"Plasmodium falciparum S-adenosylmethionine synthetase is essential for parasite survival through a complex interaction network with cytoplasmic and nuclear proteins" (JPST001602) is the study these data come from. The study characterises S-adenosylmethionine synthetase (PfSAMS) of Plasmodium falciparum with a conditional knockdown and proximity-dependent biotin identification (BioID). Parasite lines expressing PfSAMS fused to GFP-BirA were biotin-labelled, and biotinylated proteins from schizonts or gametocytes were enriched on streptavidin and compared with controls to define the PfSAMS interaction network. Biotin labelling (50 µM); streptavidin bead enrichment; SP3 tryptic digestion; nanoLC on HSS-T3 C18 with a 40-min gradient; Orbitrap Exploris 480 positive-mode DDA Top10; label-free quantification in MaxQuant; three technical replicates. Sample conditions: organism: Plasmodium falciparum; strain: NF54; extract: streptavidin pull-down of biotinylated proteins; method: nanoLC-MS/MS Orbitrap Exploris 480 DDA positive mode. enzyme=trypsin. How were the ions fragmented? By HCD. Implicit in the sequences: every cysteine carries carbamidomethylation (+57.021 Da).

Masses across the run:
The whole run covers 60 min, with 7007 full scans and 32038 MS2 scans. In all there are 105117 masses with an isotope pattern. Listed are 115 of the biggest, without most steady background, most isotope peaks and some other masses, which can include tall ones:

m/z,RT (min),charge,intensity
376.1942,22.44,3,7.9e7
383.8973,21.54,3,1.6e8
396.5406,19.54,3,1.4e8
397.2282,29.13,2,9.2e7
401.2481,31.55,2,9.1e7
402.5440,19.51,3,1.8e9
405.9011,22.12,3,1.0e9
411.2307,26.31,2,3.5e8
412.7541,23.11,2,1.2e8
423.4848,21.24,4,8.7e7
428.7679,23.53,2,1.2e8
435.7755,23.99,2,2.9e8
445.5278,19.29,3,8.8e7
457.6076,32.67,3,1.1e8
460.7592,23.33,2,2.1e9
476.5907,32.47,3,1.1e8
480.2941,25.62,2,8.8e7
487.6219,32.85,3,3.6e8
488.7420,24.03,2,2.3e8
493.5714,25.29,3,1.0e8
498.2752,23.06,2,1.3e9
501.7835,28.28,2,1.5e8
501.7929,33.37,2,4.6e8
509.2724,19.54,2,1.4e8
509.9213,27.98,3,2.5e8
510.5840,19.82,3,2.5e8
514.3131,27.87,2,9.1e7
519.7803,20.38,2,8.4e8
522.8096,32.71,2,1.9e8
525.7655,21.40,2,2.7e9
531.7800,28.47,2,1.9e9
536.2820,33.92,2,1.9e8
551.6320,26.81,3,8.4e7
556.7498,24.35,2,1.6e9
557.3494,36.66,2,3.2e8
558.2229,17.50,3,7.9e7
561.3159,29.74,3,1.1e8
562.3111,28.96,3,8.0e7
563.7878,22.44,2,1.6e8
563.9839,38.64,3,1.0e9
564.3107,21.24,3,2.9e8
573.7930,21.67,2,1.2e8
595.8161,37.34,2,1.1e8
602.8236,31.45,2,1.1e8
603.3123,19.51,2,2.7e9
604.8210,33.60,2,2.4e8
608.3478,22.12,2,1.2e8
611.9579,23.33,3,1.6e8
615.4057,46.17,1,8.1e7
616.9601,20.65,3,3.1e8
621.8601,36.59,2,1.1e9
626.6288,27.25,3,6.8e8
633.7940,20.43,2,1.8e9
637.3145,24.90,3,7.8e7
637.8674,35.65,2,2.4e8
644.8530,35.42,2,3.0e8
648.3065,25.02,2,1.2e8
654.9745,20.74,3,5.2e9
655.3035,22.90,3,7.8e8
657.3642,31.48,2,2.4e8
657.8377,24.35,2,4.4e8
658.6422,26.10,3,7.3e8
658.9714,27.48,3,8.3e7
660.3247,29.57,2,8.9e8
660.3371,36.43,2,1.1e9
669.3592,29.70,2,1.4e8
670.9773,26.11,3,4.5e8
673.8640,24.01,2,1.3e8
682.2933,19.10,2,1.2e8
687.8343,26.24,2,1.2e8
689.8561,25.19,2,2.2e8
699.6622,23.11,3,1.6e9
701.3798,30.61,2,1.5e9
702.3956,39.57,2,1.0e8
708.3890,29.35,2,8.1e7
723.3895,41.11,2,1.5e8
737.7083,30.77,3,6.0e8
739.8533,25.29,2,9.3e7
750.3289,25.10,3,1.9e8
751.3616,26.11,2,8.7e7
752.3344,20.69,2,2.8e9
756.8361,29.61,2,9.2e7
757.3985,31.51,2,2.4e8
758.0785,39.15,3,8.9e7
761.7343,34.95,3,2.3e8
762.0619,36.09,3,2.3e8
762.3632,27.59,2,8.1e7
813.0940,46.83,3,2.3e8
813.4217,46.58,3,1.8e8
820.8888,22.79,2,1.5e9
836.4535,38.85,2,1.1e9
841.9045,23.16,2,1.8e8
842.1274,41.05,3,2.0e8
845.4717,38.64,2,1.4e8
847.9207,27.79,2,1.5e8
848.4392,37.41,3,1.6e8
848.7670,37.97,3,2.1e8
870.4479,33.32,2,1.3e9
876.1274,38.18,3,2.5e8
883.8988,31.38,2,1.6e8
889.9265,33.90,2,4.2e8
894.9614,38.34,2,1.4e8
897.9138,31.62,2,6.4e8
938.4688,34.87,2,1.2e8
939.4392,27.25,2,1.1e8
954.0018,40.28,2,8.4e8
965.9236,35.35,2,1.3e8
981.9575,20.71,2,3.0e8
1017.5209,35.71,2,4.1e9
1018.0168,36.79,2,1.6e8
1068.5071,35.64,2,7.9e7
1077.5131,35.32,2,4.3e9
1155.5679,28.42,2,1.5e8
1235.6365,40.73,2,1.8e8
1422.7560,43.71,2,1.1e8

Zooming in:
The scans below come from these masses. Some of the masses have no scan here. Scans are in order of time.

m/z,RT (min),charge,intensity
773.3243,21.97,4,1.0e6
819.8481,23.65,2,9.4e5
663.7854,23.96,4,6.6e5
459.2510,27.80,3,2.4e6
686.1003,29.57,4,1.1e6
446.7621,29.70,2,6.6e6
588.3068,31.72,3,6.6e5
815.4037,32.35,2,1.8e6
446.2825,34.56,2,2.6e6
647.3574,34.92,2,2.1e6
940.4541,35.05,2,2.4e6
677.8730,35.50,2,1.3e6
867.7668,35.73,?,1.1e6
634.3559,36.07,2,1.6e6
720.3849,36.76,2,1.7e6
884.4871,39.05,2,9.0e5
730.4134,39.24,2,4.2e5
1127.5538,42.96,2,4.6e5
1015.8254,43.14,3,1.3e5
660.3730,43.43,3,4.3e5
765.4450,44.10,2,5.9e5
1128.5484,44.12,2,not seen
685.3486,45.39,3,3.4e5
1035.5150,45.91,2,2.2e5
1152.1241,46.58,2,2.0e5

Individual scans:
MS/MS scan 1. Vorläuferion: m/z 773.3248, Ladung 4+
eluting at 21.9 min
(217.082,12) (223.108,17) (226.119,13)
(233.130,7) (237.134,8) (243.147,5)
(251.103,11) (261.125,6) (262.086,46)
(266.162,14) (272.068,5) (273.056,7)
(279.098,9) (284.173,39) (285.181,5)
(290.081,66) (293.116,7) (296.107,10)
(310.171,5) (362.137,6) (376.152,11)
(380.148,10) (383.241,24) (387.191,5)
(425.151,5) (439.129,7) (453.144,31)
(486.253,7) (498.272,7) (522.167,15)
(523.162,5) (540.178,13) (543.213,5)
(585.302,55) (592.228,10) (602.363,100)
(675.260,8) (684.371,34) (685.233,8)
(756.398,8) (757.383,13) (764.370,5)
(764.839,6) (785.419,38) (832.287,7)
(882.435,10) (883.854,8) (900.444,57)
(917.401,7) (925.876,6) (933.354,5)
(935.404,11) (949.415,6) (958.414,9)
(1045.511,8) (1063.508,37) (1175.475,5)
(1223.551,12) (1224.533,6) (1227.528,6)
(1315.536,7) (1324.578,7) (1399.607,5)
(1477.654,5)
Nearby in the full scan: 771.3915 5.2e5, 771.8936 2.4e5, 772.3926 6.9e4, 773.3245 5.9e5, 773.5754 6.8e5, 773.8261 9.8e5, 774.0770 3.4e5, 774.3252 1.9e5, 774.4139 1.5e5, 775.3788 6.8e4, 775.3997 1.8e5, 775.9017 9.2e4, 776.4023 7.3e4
Ions assigned:
int. DT	217.082
int. YS-CO	223.108
int. PY-CO	233.130
int. VH	237.134
int. NK	243.147
int. YS	251.103
int. PY	261.125
a2	262.086
y2-H2O	266.162
b2-H2O	272.068
int. YD	279.098
y2	284.173
b2	290.081
int. EY	293.116
int. EYS-H2O	362.137
int. PYD	376.152
int. EYS	380.148
y3	383.241
a3	425.151
int. CYD	439.129
b3	453.144
y4	498.272
b4-H2O	522.167
b4	540.178
int. EYSY	543.213
y5	585.302
int. PYDTD	592.228
y6	684.371
b5-H2O	685.233
y7	785.419
b6	832.287
y8-H2O	882.435
b14++	883.854
y8	900.444
y16-H2O++	949.415
y16++	958.414
y9-H2O	1045.511
y9	1063.508
b9	1175.475
y10	1223.551
y11	1324.578
Peptide: CEYSYETNKPYDTDTCYDTVSDVHK
Match confidence: 99%

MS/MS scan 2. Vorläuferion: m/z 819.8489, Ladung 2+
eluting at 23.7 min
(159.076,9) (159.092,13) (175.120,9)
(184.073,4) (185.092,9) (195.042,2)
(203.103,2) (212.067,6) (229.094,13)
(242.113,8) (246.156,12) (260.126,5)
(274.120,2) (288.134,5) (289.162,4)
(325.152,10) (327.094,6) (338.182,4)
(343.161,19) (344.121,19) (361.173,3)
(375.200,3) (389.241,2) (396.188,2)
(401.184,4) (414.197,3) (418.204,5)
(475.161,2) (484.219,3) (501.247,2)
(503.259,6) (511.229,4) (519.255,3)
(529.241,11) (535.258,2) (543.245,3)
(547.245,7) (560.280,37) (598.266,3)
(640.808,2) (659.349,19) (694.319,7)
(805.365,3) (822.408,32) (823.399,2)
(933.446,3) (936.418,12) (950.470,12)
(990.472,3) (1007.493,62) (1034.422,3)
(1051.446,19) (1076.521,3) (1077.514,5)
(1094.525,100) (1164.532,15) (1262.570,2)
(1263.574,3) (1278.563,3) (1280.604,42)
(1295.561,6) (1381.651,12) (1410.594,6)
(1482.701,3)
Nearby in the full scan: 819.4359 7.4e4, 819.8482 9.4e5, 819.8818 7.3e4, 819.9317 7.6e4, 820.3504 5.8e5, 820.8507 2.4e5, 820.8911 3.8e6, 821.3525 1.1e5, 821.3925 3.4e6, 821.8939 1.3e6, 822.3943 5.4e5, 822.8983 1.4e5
Ions assigned:
y1	175.120
b2-NH3	212.067
b2	229.094
y2	289.162
b3-NH3	327.094
int. LDN	343.161
b3	344.121
y3-NH3	401.184
y3	418.204
b4	475.161
y4-H2O	529.241
y4	547.245
y5	694.319
y7	936.418
y8-NH3	1034.422
y8	1051.446
y9	1164.532
y10	1295.561
y11	1410.594
Peptide: NNDMLDNQFEENR
Match confidence: 99%

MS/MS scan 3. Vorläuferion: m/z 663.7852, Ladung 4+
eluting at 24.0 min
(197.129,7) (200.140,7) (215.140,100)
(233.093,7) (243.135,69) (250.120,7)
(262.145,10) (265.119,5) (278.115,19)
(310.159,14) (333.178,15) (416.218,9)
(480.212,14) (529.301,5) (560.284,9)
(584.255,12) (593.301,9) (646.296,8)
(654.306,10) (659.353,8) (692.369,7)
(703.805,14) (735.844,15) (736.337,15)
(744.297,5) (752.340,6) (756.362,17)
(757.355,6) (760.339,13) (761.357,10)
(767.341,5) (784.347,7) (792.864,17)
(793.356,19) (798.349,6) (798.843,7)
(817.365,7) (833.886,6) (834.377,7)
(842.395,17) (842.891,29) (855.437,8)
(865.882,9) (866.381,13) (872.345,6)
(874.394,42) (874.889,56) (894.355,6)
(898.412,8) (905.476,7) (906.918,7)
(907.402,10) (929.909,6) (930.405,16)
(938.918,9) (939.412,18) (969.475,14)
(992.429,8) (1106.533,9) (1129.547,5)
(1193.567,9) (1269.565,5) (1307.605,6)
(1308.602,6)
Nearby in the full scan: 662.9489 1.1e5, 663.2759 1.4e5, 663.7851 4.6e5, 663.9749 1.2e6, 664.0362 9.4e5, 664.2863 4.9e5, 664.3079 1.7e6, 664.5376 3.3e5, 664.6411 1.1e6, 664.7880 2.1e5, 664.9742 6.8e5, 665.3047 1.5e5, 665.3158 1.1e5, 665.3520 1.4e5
Ions assigned:
b3	584.255
y11++	703.805
y12++	760.339
y13++	817.365
b5	872.345
Peptide: DNK(+226.08)CQFNIDENYDHNDKEK
Match confidence: 40%

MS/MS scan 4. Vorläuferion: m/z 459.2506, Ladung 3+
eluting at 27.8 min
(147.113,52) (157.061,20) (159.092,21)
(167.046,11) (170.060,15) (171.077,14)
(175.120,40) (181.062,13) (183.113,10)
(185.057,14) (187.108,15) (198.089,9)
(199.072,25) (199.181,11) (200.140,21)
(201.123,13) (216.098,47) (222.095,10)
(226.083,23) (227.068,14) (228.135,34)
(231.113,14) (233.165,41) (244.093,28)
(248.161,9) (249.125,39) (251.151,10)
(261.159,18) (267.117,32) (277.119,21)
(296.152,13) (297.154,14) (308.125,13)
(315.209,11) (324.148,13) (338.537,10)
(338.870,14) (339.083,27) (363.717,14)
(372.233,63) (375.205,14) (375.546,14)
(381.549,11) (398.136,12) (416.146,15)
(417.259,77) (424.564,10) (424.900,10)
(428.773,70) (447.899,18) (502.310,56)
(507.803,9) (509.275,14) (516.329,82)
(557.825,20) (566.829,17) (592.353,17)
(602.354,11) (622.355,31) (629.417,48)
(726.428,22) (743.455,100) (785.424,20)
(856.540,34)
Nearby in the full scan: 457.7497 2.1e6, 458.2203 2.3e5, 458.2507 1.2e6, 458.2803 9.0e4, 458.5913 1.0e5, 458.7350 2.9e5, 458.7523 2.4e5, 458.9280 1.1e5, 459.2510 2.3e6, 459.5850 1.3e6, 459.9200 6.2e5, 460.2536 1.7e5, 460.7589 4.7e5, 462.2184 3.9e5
Ions assigned:
y1	175.120
int. LN-CO	200.140
a2	216.098
b2-H2O	226.083
b2-NH3	227.068
int. LN	228.135
int. FL-CO	233.165
b2	244.093
int. EF-CO	249.125
int. FL	261.159
int. EF	277.119
y5++	315.209
y6-NH3++	363.717
y6++	372.233
int. FLN	375.205
y3	417.259
y7++	428.773
y8++	502.310
y4	516.329
y9-H2O++	557.825
y9++	566.829
y5	629.417
y6-NH3	726.428
y6	743.455
y7	856.540
Peptide: NEEFLNLVNKR
Match confidence: 99%

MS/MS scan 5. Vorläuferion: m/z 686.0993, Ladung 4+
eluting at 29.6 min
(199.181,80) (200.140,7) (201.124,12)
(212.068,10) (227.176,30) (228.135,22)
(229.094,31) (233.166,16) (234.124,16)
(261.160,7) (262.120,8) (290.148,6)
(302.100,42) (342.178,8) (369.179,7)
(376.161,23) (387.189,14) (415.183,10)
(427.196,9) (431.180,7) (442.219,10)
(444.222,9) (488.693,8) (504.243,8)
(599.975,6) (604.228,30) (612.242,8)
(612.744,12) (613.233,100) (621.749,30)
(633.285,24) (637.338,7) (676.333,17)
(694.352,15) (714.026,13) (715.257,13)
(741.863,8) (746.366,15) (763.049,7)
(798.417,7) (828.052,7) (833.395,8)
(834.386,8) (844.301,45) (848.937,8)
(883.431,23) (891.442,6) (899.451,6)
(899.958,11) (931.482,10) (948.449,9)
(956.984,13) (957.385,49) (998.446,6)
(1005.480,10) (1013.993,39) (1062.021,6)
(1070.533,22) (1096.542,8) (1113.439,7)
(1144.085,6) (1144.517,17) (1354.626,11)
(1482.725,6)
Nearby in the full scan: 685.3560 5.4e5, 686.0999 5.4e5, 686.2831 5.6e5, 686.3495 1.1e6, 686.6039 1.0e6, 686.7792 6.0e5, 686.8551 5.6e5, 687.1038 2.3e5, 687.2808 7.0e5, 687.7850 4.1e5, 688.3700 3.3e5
Ions assigned:
a2	199.181
b2	227.176
int. LNN	342.178
int. KEE-H2O	369.179
int. NNF	376.161
int. KEE	387.189
y7++	442.219
y4	504.243
y15+++	599.975
y5	633.285
y17+++	676.333
y18+++	714.026
y12++	741.863
y6	746.366
y19+++	763.049
y13++	798.417
y14++	848.937
y7	883.431
y15++	899.451
y15++ iso1	899.958
y16-NH3++	948.449
y16++	956.984
y17-NH3++	1005.480
y17++	1013.993
y18-NH3++	1062.021
y18++	1070.533
y9	1096.542
y19++	1144.085
y11	1354.626
y12	1482.725
Peptide: ILNNFINDTTLKEENVHIENNEK
Match confidence: 99%

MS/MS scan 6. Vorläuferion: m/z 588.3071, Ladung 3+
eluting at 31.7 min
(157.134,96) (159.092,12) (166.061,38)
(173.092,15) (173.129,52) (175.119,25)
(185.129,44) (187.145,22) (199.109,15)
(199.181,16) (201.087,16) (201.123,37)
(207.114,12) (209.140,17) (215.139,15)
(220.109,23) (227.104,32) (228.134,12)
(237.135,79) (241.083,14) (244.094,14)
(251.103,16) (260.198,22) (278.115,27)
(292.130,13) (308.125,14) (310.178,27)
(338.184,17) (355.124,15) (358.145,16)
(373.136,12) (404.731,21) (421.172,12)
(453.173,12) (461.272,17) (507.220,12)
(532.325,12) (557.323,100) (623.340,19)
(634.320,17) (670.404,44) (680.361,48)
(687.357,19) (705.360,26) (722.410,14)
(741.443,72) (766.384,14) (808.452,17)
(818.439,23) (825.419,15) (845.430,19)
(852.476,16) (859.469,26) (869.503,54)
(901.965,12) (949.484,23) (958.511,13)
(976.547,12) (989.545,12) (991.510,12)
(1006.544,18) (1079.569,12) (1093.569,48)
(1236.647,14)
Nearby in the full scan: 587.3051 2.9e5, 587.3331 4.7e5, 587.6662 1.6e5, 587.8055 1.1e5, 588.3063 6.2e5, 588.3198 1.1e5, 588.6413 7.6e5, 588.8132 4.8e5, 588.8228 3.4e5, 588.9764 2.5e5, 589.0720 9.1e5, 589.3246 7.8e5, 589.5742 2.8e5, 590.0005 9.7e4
Ions assigned:
a2	157.134
b2	185.129
y2	310.178
y5	623.340
y6	722.410
y14++	825.419
y7	859.469
y8	1006.544
y9	1093.569
Peptide: LAEENLSFHVAELYK
Match confidence: 99%
Probable second peptide in the scan: SGYQALPWVR (2+, m/z 588.81): y1 175.119, b3 308.125, b5 507.220, y4 557.323, y5 670.404, y6 741.443, y7 869.503

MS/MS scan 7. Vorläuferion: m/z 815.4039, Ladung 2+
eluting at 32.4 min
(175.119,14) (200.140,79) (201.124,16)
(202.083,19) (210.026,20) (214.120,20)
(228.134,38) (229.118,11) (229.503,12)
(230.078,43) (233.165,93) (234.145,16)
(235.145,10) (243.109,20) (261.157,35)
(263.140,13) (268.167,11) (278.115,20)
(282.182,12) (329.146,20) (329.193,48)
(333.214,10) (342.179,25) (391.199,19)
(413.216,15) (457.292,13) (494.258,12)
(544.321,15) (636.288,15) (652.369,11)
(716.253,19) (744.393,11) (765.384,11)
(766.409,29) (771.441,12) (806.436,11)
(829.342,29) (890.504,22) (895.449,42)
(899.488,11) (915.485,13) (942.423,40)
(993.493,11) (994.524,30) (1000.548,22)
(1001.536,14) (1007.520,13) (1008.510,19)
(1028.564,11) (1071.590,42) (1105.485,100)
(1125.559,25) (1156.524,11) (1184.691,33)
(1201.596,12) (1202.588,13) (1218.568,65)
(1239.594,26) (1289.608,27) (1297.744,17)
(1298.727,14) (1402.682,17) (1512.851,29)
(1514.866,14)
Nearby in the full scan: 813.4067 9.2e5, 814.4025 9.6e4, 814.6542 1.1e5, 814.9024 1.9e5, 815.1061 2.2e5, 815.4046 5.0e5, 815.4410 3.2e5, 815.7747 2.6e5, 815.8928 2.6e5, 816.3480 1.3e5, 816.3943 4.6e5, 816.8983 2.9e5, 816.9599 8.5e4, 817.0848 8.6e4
Ions assigned:
a2	200.140
b2	228.134
y2	234.145
y3	333.214
b3	391.199
b5	636.288
y7	766.409
y8	895.449
y9	994.524
y10	1125.559
y11	1239.594
y12	1402.682
Peptide: NLYNMVEGYNVVSK
Match confidence: 99%

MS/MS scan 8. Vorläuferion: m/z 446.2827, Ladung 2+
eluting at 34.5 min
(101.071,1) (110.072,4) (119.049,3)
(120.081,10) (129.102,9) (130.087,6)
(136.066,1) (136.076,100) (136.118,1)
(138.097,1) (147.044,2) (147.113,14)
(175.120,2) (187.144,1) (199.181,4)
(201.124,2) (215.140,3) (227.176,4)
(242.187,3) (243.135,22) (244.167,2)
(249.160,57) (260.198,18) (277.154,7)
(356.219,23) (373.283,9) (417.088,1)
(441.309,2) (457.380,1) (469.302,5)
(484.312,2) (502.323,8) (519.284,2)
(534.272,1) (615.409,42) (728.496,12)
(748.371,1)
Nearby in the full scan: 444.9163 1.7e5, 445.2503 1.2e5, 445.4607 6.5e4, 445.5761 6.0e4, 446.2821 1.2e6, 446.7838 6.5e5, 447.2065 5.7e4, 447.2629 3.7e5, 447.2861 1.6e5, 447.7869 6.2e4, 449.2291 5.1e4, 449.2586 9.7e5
Ions assigned:
y1-H2O	129.102
y1-NH3	130.087
immonium Y	136.076
y1	147.113
int. IL-CO	199.181
int. LE-CO	215.140
int. IL	227.176
y2-H2O	242.187
int. LE	243.135
a2	249.160
y2	260.198
b2	277.154
int. ILE	356.219
y3	373.283
int. ILEI	469.302
y4-H2O	484.312
y4	502.323
b4	519.284
y5	615.409
y6	728.496
Peptide: YILEILK
Match confidence: 45%
Also possible: YLIELIK - 40%; YILEIIK - 15%
The sequence fits with Ile and with Leu.

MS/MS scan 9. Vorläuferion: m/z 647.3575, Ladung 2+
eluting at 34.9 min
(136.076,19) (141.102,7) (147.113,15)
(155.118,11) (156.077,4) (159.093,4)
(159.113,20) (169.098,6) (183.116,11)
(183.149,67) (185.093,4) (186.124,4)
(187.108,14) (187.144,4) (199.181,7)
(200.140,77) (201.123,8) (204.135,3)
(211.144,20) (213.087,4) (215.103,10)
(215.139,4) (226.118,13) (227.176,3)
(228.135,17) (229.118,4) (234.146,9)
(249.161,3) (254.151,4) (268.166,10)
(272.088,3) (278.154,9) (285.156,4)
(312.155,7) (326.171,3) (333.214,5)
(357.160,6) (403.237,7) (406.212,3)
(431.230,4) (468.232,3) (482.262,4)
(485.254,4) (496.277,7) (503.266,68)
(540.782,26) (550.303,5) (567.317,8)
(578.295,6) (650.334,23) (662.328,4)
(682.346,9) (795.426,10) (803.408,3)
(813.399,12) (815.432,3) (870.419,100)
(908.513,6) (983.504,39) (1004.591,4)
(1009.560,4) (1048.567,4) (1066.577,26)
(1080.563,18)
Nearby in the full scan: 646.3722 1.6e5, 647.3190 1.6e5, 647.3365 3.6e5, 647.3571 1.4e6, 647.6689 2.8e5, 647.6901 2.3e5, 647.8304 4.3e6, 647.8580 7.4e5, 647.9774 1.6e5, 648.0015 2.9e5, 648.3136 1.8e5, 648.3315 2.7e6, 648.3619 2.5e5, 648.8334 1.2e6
Ions assigned:
immonium Y	136.076
y1	147.113
a2	200.140
b2	228.135
y2	234.146
b3	285.156
y3	333.214
b5-NH3	482.262
y4	496.277
y5	567.317
y6	682.346
y7	795.426
y8	908.513
y9	1009.560
y10-H2O	1048.567
y10	1066.577
Peptide: NIGTLIDAYVSK
Match confidence: 99%
Probable second peptide in the scan: VDPLGYFPQMK (2+, m/z 647.83): b2 215.103, y2 278.154, b3 312.155, y3 406.212, y4 503.266, y5 650.334, y6 813.399, y7 870.419, y8 983.504, y9 1080.563

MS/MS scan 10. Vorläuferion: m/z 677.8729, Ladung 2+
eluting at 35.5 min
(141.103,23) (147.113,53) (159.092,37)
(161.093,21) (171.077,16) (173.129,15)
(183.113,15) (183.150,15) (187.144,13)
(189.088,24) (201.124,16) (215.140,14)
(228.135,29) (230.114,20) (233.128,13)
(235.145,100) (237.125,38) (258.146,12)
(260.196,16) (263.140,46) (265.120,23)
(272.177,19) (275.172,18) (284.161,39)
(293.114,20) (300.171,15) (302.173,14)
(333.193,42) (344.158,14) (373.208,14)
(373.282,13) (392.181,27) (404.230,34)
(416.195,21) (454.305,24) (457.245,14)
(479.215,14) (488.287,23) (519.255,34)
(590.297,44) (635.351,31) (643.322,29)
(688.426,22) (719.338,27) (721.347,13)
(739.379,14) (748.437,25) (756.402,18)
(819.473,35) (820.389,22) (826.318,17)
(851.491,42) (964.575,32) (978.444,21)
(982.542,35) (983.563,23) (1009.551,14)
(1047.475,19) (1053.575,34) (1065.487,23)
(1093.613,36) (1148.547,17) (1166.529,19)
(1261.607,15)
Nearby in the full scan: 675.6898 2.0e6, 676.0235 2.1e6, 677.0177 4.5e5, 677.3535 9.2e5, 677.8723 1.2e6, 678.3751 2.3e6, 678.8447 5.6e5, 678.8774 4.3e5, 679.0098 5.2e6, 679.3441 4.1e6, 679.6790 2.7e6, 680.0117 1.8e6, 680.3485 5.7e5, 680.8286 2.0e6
Ions assigned:
y1	147.113
a2	161.093
b2-H2O	171.077
b2	189.088
y2-NH3	258.146
y2	275.172
b3-H2O	284.161
b3	302.173
b4	373.208
y5	488.287
y6	635.351
y7	748.437
y8	819.473
y9	982.542
y10	1053.575
Peptide: TSIAYALFGGVQK
Match confidence: 99%
Probable second peptide in the scan: INTQWLLTSGTTEANAWK (3+, m/z 678.68): b2 228.135, y2 333.193, y3 404.230, b4 457.245, b5 643.322, b6 756.402

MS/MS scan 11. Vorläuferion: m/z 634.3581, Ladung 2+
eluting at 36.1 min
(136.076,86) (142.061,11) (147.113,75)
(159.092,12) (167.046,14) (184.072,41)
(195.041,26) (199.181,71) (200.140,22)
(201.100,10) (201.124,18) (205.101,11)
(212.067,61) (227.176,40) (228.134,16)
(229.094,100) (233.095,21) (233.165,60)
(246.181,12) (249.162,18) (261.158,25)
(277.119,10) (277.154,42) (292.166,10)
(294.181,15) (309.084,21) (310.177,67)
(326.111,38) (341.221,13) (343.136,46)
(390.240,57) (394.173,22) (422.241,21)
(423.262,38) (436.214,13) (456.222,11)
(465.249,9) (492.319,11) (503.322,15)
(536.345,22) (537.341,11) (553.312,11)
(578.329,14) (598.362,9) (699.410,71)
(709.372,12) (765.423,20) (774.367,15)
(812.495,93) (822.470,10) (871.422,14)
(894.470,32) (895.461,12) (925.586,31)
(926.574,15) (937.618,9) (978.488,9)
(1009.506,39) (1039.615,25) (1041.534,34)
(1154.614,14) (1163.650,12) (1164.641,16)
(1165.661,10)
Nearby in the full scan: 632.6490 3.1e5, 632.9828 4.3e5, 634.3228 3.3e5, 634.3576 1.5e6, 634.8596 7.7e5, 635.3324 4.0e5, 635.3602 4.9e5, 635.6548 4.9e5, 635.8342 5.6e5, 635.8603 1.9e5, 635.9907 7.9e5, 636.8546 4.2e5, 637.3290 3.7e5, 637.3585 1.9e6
Ions assigned:
immonium Y	136.076
y1	147.113
int. II-CO	199.181
int. NI-CO	200.140
a2	201.100
b2-NH3	212.067
int. II	227.176
int. NI	228.134
b2	229.094
int. IY-CO	249.162
int. IY	277.154
y2-H2O	292.166
y2	310.177
b3-NH3	326.111
int. NII	341.221
b3	343.136
int. IIY	390.240
y3	423.262
b4	456.222
int. IIYL	503.322
y4	536.345
y5	699.410
y6	812.495
y7	925.586
y8	1039.615
Peptide: NNNIIYLLYK
Match confidence: 99%

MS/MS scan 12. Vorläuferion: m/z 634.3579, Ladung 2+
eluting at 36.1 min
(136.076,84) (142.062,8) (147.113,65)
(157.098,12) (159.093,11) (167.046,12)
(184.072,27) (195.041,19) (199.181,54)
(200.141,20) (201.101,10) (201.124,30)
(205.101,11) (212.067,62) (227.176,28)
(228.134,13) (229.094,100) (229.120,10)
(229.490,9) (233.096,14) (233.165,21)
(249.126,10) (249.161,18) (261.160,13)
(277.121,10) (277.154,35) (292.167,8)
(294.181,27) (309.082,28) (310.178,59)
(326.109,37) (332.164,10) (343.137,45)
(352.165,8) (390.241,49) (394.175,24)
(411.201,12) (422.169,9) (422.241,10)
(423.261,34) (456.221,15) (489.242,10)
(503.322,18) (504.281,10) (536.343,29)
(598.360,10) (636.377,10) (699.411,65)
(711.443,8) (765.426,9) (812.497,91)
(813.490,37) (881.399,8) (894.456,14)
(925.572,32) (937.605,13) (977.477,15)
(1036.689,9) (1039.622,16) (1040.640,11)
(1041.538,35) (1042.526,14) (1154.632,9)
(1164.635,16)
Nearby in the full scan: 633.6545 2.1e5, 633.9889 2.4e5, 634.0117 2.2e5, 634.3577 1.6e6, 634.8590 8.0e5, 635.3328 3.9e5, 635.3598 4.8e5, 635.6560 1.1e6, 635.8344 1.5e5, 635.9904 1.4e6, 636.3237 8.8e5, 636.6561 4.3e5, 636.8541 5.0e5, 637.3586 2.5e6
The same precursor as scan 11 and at about the same time. The peaks in common include scan 11's y1, y2, y3, y4, y5, y6, y7 and y8.
Ions assigned:
immonium Y	136.076
y1	147.113
int. II-CO	199.181
int. NI-CO	200.141
a2	201.101
b2-NH3	212.067
int. II	227.176
int. NI	228.134
b2	229.094
int. IY-CO	249.161
int. IY	277.154
y2-H2O	292.167
y2	310.178
b3-NH3	326.109
b3	343.137
int. IIY	390.241
y3	423.261
b4	456.221
int. IIYL	503.322
int. NIIY	504.281
y4	536.343
y5	699.411
y6	812.497
y7	925.572
y8	1039.622
Peptide: NNNIIYLLYK
Match confidence: 99%

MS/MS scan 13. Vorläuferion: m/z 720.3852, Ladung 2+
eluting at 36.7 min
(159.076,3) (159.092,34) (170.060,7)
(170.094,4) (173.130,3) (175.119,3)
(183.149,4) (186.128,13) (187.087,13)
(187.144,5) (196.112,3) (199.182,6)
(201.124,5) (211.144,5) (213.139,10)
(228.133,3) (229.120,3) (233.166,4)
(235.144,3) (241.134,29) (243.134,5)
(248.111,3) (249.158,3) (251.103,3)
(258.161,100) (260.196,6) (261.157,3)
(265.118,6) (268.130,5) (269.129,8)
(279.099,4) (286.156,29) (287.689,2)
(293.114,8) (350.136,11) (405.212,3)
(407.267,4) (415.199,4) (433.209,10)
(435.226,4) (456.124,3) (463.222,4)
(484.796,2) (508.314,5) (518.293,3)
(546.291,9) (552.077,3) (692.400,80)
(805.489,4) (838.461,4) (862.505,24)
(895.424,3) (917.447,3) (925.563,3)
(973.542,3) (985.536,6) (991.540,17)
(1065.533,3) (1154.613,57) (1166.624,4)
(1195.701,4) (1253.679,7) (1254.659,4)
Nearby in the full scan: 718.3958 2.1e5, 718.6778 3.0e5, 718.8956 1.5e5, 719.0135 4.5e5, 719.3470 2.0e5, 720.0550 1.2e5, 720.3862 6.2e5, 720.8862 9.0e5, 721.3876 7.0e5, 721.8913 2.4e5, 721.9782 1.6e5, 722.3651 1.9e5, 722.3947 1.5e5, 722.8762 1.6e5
Ions assigned:
immonium W	159.092
int. IP-CO	183.149
int. IP	211.144
a2	258.161
y2	260.196
int. YE-CO	265.118
b2	286.156
int. YE	293.114
int. YEG	350.136
y3	407.267
int. PSTF	433.209
int. YEGI	463.222
y4	508.314
int. PSTFI	546.291
y6	692.400
y7	805.489
y8	862.505
y9-H2O	973.542
y9	991.540
y10	1154.613
y11	1253.679
Peptide: WVYEGIPSTFIK
Match confidence: 99%

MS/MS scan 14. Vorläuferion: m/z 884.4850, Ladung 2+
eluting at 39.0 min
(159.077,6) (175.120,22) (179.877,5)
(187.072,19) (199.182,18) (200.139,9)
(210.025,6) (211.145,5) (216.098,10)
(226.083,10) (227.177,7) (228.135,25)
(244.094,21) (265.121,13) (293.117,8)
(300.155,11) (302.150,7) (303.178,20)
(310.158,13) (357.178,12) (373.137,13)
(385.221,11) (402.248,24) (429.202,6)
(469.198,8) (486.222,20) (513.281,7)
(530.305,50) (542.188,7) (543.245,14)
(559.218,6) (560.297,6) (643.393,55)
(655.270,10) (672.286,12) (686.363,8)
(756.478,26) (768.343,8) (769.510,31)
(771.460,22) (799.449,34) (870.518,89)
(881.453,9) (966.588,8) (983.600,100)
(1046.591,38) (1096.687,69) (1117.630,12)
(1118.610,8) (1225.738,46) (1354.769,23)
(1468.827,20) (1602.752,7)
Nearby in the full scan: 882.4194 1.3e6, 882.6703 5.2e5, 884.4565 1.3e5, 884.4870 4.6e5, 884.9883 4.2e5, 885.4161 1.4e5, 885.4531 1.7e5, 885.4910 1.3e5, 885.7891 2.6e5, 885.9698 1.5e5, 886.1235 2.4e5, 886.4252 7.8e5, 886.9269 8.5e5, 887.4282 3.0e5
Ions assigned:
a2	159.077
y1	175.120
b2	187.072
int. LL-CO	199.182
int. IN-CO	200.139
int. NE-CO	216.098
int. NE-H2O	226.083
int. LL	227.177
int. IN	228.135
int. NE	244.094
b3	300.155
y2	303.178
int. EIN	357.178
int. NEE	373.137
y3-NH3	385.221
y3	402.248
int. EINE	486.222
y4-NH3	513.281
y4	530.305
b5	543.245
y5	643.393
b6	672.286
y6	756.478
b7-NH3	768.343
y7	870.518
y8-NH3	966.588
y8	983.600
y9	1096.687
y10	1225.738
y11	1354.769
y12	1468.827
Peptide: GEINEELLNIIQVQR
Match confidence: 99%

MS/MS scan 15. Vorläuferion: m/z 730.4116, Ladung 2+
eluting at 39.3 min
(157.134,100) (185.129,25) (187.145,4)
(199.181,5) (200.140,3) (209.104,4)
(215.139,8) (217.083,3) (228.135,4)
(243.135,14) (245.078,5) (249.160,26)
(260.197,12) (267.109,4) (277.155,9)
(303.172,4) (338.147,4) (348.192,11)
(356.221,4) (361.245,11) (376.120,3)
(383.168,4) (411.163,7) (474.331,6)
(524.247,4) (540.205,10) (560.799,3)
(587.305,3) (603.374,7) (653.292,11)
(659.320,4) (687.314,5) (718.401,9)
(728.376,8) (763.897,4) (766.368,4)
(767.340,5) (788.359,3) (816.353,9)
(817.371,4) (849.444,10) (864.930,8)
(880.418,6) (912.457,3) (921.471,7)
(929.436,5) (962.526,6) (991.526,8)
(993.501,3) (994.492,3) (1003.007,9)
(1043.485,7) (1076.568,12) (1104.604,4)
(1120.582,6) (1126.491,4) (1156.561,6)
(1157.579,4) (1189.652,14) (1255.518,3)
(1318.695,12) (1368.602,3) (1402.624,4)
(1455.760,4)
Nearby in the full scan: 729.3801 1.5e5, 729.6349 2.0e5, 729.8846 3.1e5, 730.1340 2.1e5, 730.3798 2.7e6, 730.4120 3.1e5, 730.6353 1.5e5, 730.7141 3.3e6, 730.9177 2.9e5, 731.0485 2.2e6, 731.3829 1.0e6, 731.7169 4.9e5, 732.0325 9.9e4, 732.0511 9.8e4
Ions assigned:
a2	215.139
b2	243.135
y2	260.197
b3	356.221
y8	991.526
y9	1104.604
Peptide: LELINNELNFLK
Match confidence: 90%
Probable second peptide in the scan: AIYLSDAHEINLMDELTLK (3+, m/z 730.38): b2 185.129, b3 348.192, y3 361.245, y4 474.331, y5 603.374, y6 718.401, y7 849.444, y8 962.526, y9 1076.568, y10 1189.652, y11 1318.695, y12 1455.760

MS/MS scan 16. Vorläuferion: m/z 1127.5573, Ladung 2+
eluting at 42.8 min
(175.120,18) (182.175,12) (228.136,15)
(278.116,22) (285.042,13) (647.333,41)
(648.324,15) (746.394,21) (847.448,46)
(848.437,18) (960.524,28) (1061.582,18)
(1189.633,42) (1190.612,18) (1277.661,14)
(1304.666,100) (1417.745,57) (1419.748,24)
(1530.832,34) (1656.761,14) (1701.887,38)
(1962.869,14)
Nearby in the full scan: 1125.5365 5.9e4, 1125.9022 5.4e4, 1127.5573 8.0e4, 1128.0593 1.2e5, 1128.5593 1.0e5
Ions assigned:
y1	175.120
int. NL	228.136
b2	278.116
y5	647.333
y6	746.394
y7	847.448
y8	960.524
y9	1061.582
y10	1189.633
y11	1304.666
y12	1417.745
y13	1530.832
y15	1701.887
Peptide: YNGSMGNLIDQTITVMNLNR
Match confidence: 99%

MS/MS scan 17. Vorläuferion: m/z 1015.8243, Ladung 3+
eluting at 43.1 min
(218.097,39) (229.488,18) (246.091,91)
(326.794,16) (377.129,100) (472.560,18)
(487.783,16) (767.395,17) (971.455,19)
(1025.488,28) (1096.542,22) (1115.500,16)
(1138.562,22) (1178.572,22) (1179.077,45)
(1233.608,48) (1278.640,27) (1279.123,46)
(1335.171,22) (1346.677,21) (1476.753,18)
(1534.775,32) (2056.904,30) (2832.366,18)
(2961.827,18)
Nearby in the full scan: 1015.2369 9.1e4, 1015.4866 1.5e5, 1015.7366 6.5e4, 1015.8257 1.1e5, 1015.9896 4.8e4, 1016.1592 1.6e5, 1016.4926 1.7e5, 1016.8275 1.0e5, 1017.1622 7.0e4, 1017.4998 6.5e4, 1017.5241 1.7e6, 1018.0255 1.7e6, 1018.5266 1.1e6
Ions assigned:
a2	218.097
b2	246.091
b3	377.129
y6	767.395
y16++	971.455
y9	1096.542
y20++	1178.572
y20++ iso1	1179.077
y10	1233.608
y22++	1278.640
y23++	1335.171
y11	1346.677
y13	1534.775
y17	2056.904
Peptide: NMMLSISLVDDEYSTLHSEITNEYLK
Match confidence: 90%

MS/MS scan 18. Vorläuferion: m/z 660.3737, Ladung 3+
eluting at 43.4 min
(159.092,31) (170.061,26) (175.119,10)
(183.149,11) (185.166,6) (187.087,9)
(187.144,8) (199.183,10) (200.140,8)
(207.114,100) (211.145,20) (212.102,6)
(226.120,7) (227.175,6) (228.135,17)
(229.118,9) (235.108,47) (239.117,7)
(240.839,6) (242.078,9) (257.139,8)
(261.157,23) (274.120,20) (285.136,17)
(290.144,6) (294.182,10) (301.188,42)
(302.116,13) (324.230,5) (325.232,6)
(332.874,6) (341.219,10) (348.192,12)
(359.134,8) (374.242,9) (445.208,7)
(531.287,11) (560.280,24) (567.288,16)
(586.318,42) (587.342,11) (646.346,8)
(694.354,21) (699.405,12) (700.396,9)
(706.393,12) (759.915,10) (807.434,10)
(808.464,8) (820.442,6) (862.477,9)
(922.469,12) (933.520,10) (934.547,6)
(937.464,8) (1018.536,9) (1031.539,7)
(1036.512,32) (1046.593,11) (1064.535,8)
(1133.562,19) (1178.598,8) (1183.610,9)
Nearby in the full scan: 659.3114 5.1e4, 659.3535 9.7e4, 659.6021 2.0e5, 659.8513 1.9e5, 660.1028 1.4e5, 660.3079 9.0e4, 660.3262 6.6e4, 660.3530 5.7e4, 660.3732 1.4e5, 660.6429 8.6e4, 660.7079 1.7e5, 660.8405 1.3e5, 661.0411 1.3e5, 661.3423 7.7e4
Ions assigned:
a2	207.114
b2	235.108
y2	261.157
int. LLN	341.219
b3	348.192
y3	374.242
y5	586.318
y11++	646.346
y6	699.405
y13++	759.915
y10	1178.598
Peptide: SFLLNLLNEHVIPDINK
Match confidence: 99%

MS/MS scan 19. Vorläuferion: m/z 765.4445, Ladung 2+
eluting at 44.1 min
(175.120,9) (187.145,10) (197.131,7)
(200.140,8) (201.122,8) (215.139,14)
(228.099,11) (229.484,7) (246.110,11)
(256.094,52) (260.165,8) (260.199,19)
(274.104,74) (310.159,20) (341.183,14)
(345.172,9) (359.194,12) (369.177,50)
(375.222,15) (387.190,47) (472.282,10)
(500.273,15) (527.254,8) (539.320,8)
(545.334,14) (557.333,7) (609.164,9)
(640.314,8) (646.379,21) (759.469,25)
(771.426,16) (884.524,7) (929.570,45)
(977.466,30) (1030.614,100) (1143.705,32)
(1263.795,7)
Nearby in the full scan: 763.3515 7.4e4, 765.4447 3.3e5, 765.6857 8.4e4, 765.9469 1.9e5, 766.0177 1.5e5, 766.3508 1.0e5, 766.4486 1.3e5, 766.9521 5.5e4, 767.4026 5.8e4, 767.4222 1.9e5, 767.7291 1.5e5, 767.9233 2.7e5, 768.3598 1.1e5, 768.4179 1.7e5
Ions assigned:
int. TL-CO	187.145
int. TL	215.139
a3	246.110
b3-H2O	256.094
y2	260.199
b3	274.104
a4	359.194
b4-H2O	369.177
y3	375.222
b4	387.190
b5	500.273
y5	545.334
y6	646.379
y7	759.469
b8	771.426
b9	884.524
y9	929.570
y10	1030.614
y11	1143.705
Peptide: N(+0.98)GTLITGIITAVDIK
Match confidence: 98%

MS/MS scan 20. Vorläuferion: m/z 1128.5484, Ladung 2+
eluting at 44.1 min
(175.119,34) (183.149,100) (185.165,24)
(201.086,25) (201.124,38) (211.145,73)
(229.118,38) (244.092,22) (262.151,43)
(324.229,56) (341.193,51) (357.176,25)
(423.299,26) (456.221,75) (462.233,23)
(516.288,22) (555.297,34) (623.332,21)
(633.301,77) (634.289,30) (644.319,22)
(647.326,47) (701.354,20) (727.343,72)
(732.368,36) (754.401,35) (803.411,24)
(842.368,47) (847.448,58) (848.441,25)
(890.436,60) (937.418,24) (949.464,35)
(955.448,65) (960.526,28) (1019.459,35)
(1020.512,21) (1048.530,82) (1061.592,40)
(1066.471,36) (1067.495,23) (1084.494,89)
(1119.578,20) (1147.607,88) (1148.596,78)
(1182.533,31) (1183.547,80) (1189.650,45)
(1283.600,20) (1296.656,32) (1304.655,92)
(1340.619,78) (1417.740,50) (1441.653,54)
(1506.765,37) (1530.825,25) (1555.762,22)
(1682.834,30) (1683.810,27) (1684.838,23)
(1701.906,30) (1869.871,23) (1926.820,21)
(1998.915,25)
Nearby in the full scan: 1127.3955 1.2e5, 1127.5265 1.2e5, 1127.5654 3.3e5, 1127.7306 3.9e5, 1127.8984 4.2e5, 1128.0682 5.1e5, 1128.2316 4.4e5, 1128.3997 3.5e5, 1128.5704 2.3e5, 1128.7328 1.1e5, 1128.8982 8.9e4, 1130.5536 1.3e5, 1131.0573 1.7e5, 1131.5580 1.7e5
Ions assigned:
y1	175.119
int. IDQ	357.176
y4	516.288
y11-NH3++	644.319
y5	647.326
y7	847.448
y8	960.526
y9	1061.592
b10	1066.471
y10	1189.650
y11	1304.655
y12	1417.740
y13	1530.825
y15-NH3	1684.838
y15	1701.906
Peptide: YN(+0.98)GSMGNLIDQTITVMNLNR isolated at M+1
Match confidence: 90%

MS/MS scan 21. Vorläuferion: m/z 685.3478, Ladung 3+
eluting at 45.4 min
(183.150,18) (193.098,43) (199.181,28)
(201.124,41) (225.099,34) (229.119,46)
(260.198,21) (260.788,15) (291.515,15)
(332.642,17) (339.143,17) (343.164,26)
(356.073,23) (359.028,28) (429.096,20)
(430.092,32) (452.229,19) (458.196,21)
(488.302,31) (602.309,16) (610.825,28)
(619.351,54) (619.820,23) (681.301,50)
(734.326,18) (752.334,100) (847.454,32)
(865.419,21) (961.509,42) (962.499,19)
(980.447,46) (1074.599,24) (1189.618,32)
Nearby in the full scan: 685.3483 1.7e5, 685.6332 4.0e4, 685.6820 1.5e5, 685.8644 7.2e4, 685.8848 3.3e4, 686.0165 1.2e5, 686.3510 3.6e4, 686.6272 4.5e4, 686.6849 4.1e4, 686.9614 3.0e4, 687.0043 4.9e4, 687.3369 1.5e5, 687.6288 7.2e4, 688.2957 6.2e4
Ions assigned:
int. ID-CO	201.124
b2	225.099
int. ID	229.119
y2	260.198
b6-NH3++	332.642
b3	339.143
int. LND	343.164
b4	452.229
y5	619.351
b6	681.301
b7-H2O	734.326
b7	752.334
y7	847.454
b8	865.419
y8	961.509
b9	980.447
y9	1074.599
y10	1189.618
Peptide: SHNLNDAIDLNDIMDLLK
Match confidence: 99%

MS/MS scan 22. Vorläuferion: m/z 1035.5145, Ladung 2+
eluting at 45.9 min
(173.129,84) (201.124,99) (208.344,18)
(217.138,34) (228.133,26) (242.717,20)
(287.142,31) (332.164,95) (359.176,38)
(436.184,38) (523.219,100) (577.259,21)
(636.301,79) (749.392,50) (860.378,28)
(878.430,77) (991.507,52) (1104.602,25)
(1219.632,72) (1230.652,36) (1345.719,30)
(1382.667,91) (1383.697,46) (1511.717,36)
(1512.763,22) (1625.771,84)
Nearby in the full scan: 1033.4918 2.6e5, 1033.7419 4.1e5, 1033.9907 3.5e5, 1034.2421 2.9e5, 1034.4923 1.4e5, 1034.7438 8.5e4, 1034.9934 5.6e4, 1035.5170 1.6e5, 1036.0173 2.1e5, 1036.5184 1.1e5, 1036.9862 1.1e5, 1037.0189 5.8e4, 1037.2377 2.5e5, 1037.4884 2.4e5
Ions assigned:
a2	173.129
b2	201.124
int. LN	228.133
b3	332.164
int. MLN	359.176
y3	436.184
y4	523.219
y5	636.301
y6	749.392
y7	878.430
y8	991.507
y9	1104.602
y10	1219.632
y11	1382.667
y12	1511.717
y13	1625.771
Peptide: SIMLNEYDLLEILSCEK
Match confidence: 99%

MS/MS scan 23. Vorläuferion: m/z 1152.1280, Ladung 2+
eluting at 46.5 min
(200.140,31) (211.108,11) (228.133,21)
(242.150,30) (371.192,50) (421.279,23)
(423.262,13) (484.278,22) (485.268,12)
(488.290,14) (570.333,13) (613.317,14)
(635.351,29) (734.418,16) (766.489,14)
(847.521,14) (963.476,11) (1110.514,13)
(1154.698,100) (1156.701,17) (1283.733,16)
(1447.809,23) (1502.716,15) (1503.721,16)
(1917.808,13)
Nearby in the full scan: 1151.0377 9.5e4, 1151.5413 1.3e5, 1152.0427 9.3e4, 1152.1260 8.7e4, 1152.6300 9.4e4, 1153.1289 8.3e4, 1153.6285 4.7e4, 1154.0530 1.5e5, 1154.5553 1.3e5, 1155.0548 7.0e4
Ions assigned:
b2	242.150
b3	371.192
int. PPII	421.279
b4	484.278
y4	488.290
y5	635.351
y6	734.418
y10	1154.698
y11	1283.733
Peptide: LQEILEMYEPPIIVFVNQK
Match confidence: 90%

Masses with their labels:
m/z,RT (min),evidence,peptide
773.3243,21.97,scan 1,CEYSYETNKPYDTDTCYDTVSDVHK
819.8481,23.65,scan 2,NNDMLDNQFEENR
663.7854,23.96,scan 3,DNK(+226.08)CQFNIDENYDHNDKEK (only a guess)
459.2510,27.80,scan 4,NEEFLNLVNKR
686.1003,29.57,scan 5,ILNNFINDTTLKEENVHIENNEK
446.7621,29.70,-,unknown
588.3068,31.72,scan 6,LAEENLSFHVAELYK
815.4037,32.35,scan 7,NLYNMVEGYNVVSK
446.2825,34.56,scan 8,YILEILK (I or L uncertain)
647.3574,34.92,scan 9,NIGTLIDAYVSK
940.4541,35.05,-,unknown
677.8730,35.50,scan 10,TSIAYALFGGVQK
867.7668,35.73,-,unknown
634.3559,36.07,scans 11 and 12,NNNIIYLLYK
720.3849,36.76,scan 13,WVYEGIPSTFIK
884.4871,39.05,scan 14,GEINEELLNIIQVQR
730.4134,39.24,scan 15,LELINNELNFLK
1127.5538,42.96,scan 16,YNGSMGNLIDQTITVMNLNR
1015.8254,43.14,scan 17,NMMLSISLVDDEYSTLHSEITNEYLK
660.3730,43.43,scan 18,SFLLNLLNEHVIPDINK
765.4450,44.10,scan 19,N(+0.98)GTLITGIITAVDIK
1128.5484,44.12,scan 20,YN(+0.98)GSMGNLIDQTITVMNLNR isolated at M+1
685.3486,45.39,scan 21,SHNLNDAIDLNDIMDLLK
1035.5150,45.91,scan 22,SIMLNEYDLLEILSCEK
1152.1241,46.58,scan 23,LQEILEMYEPPIIVFVNQK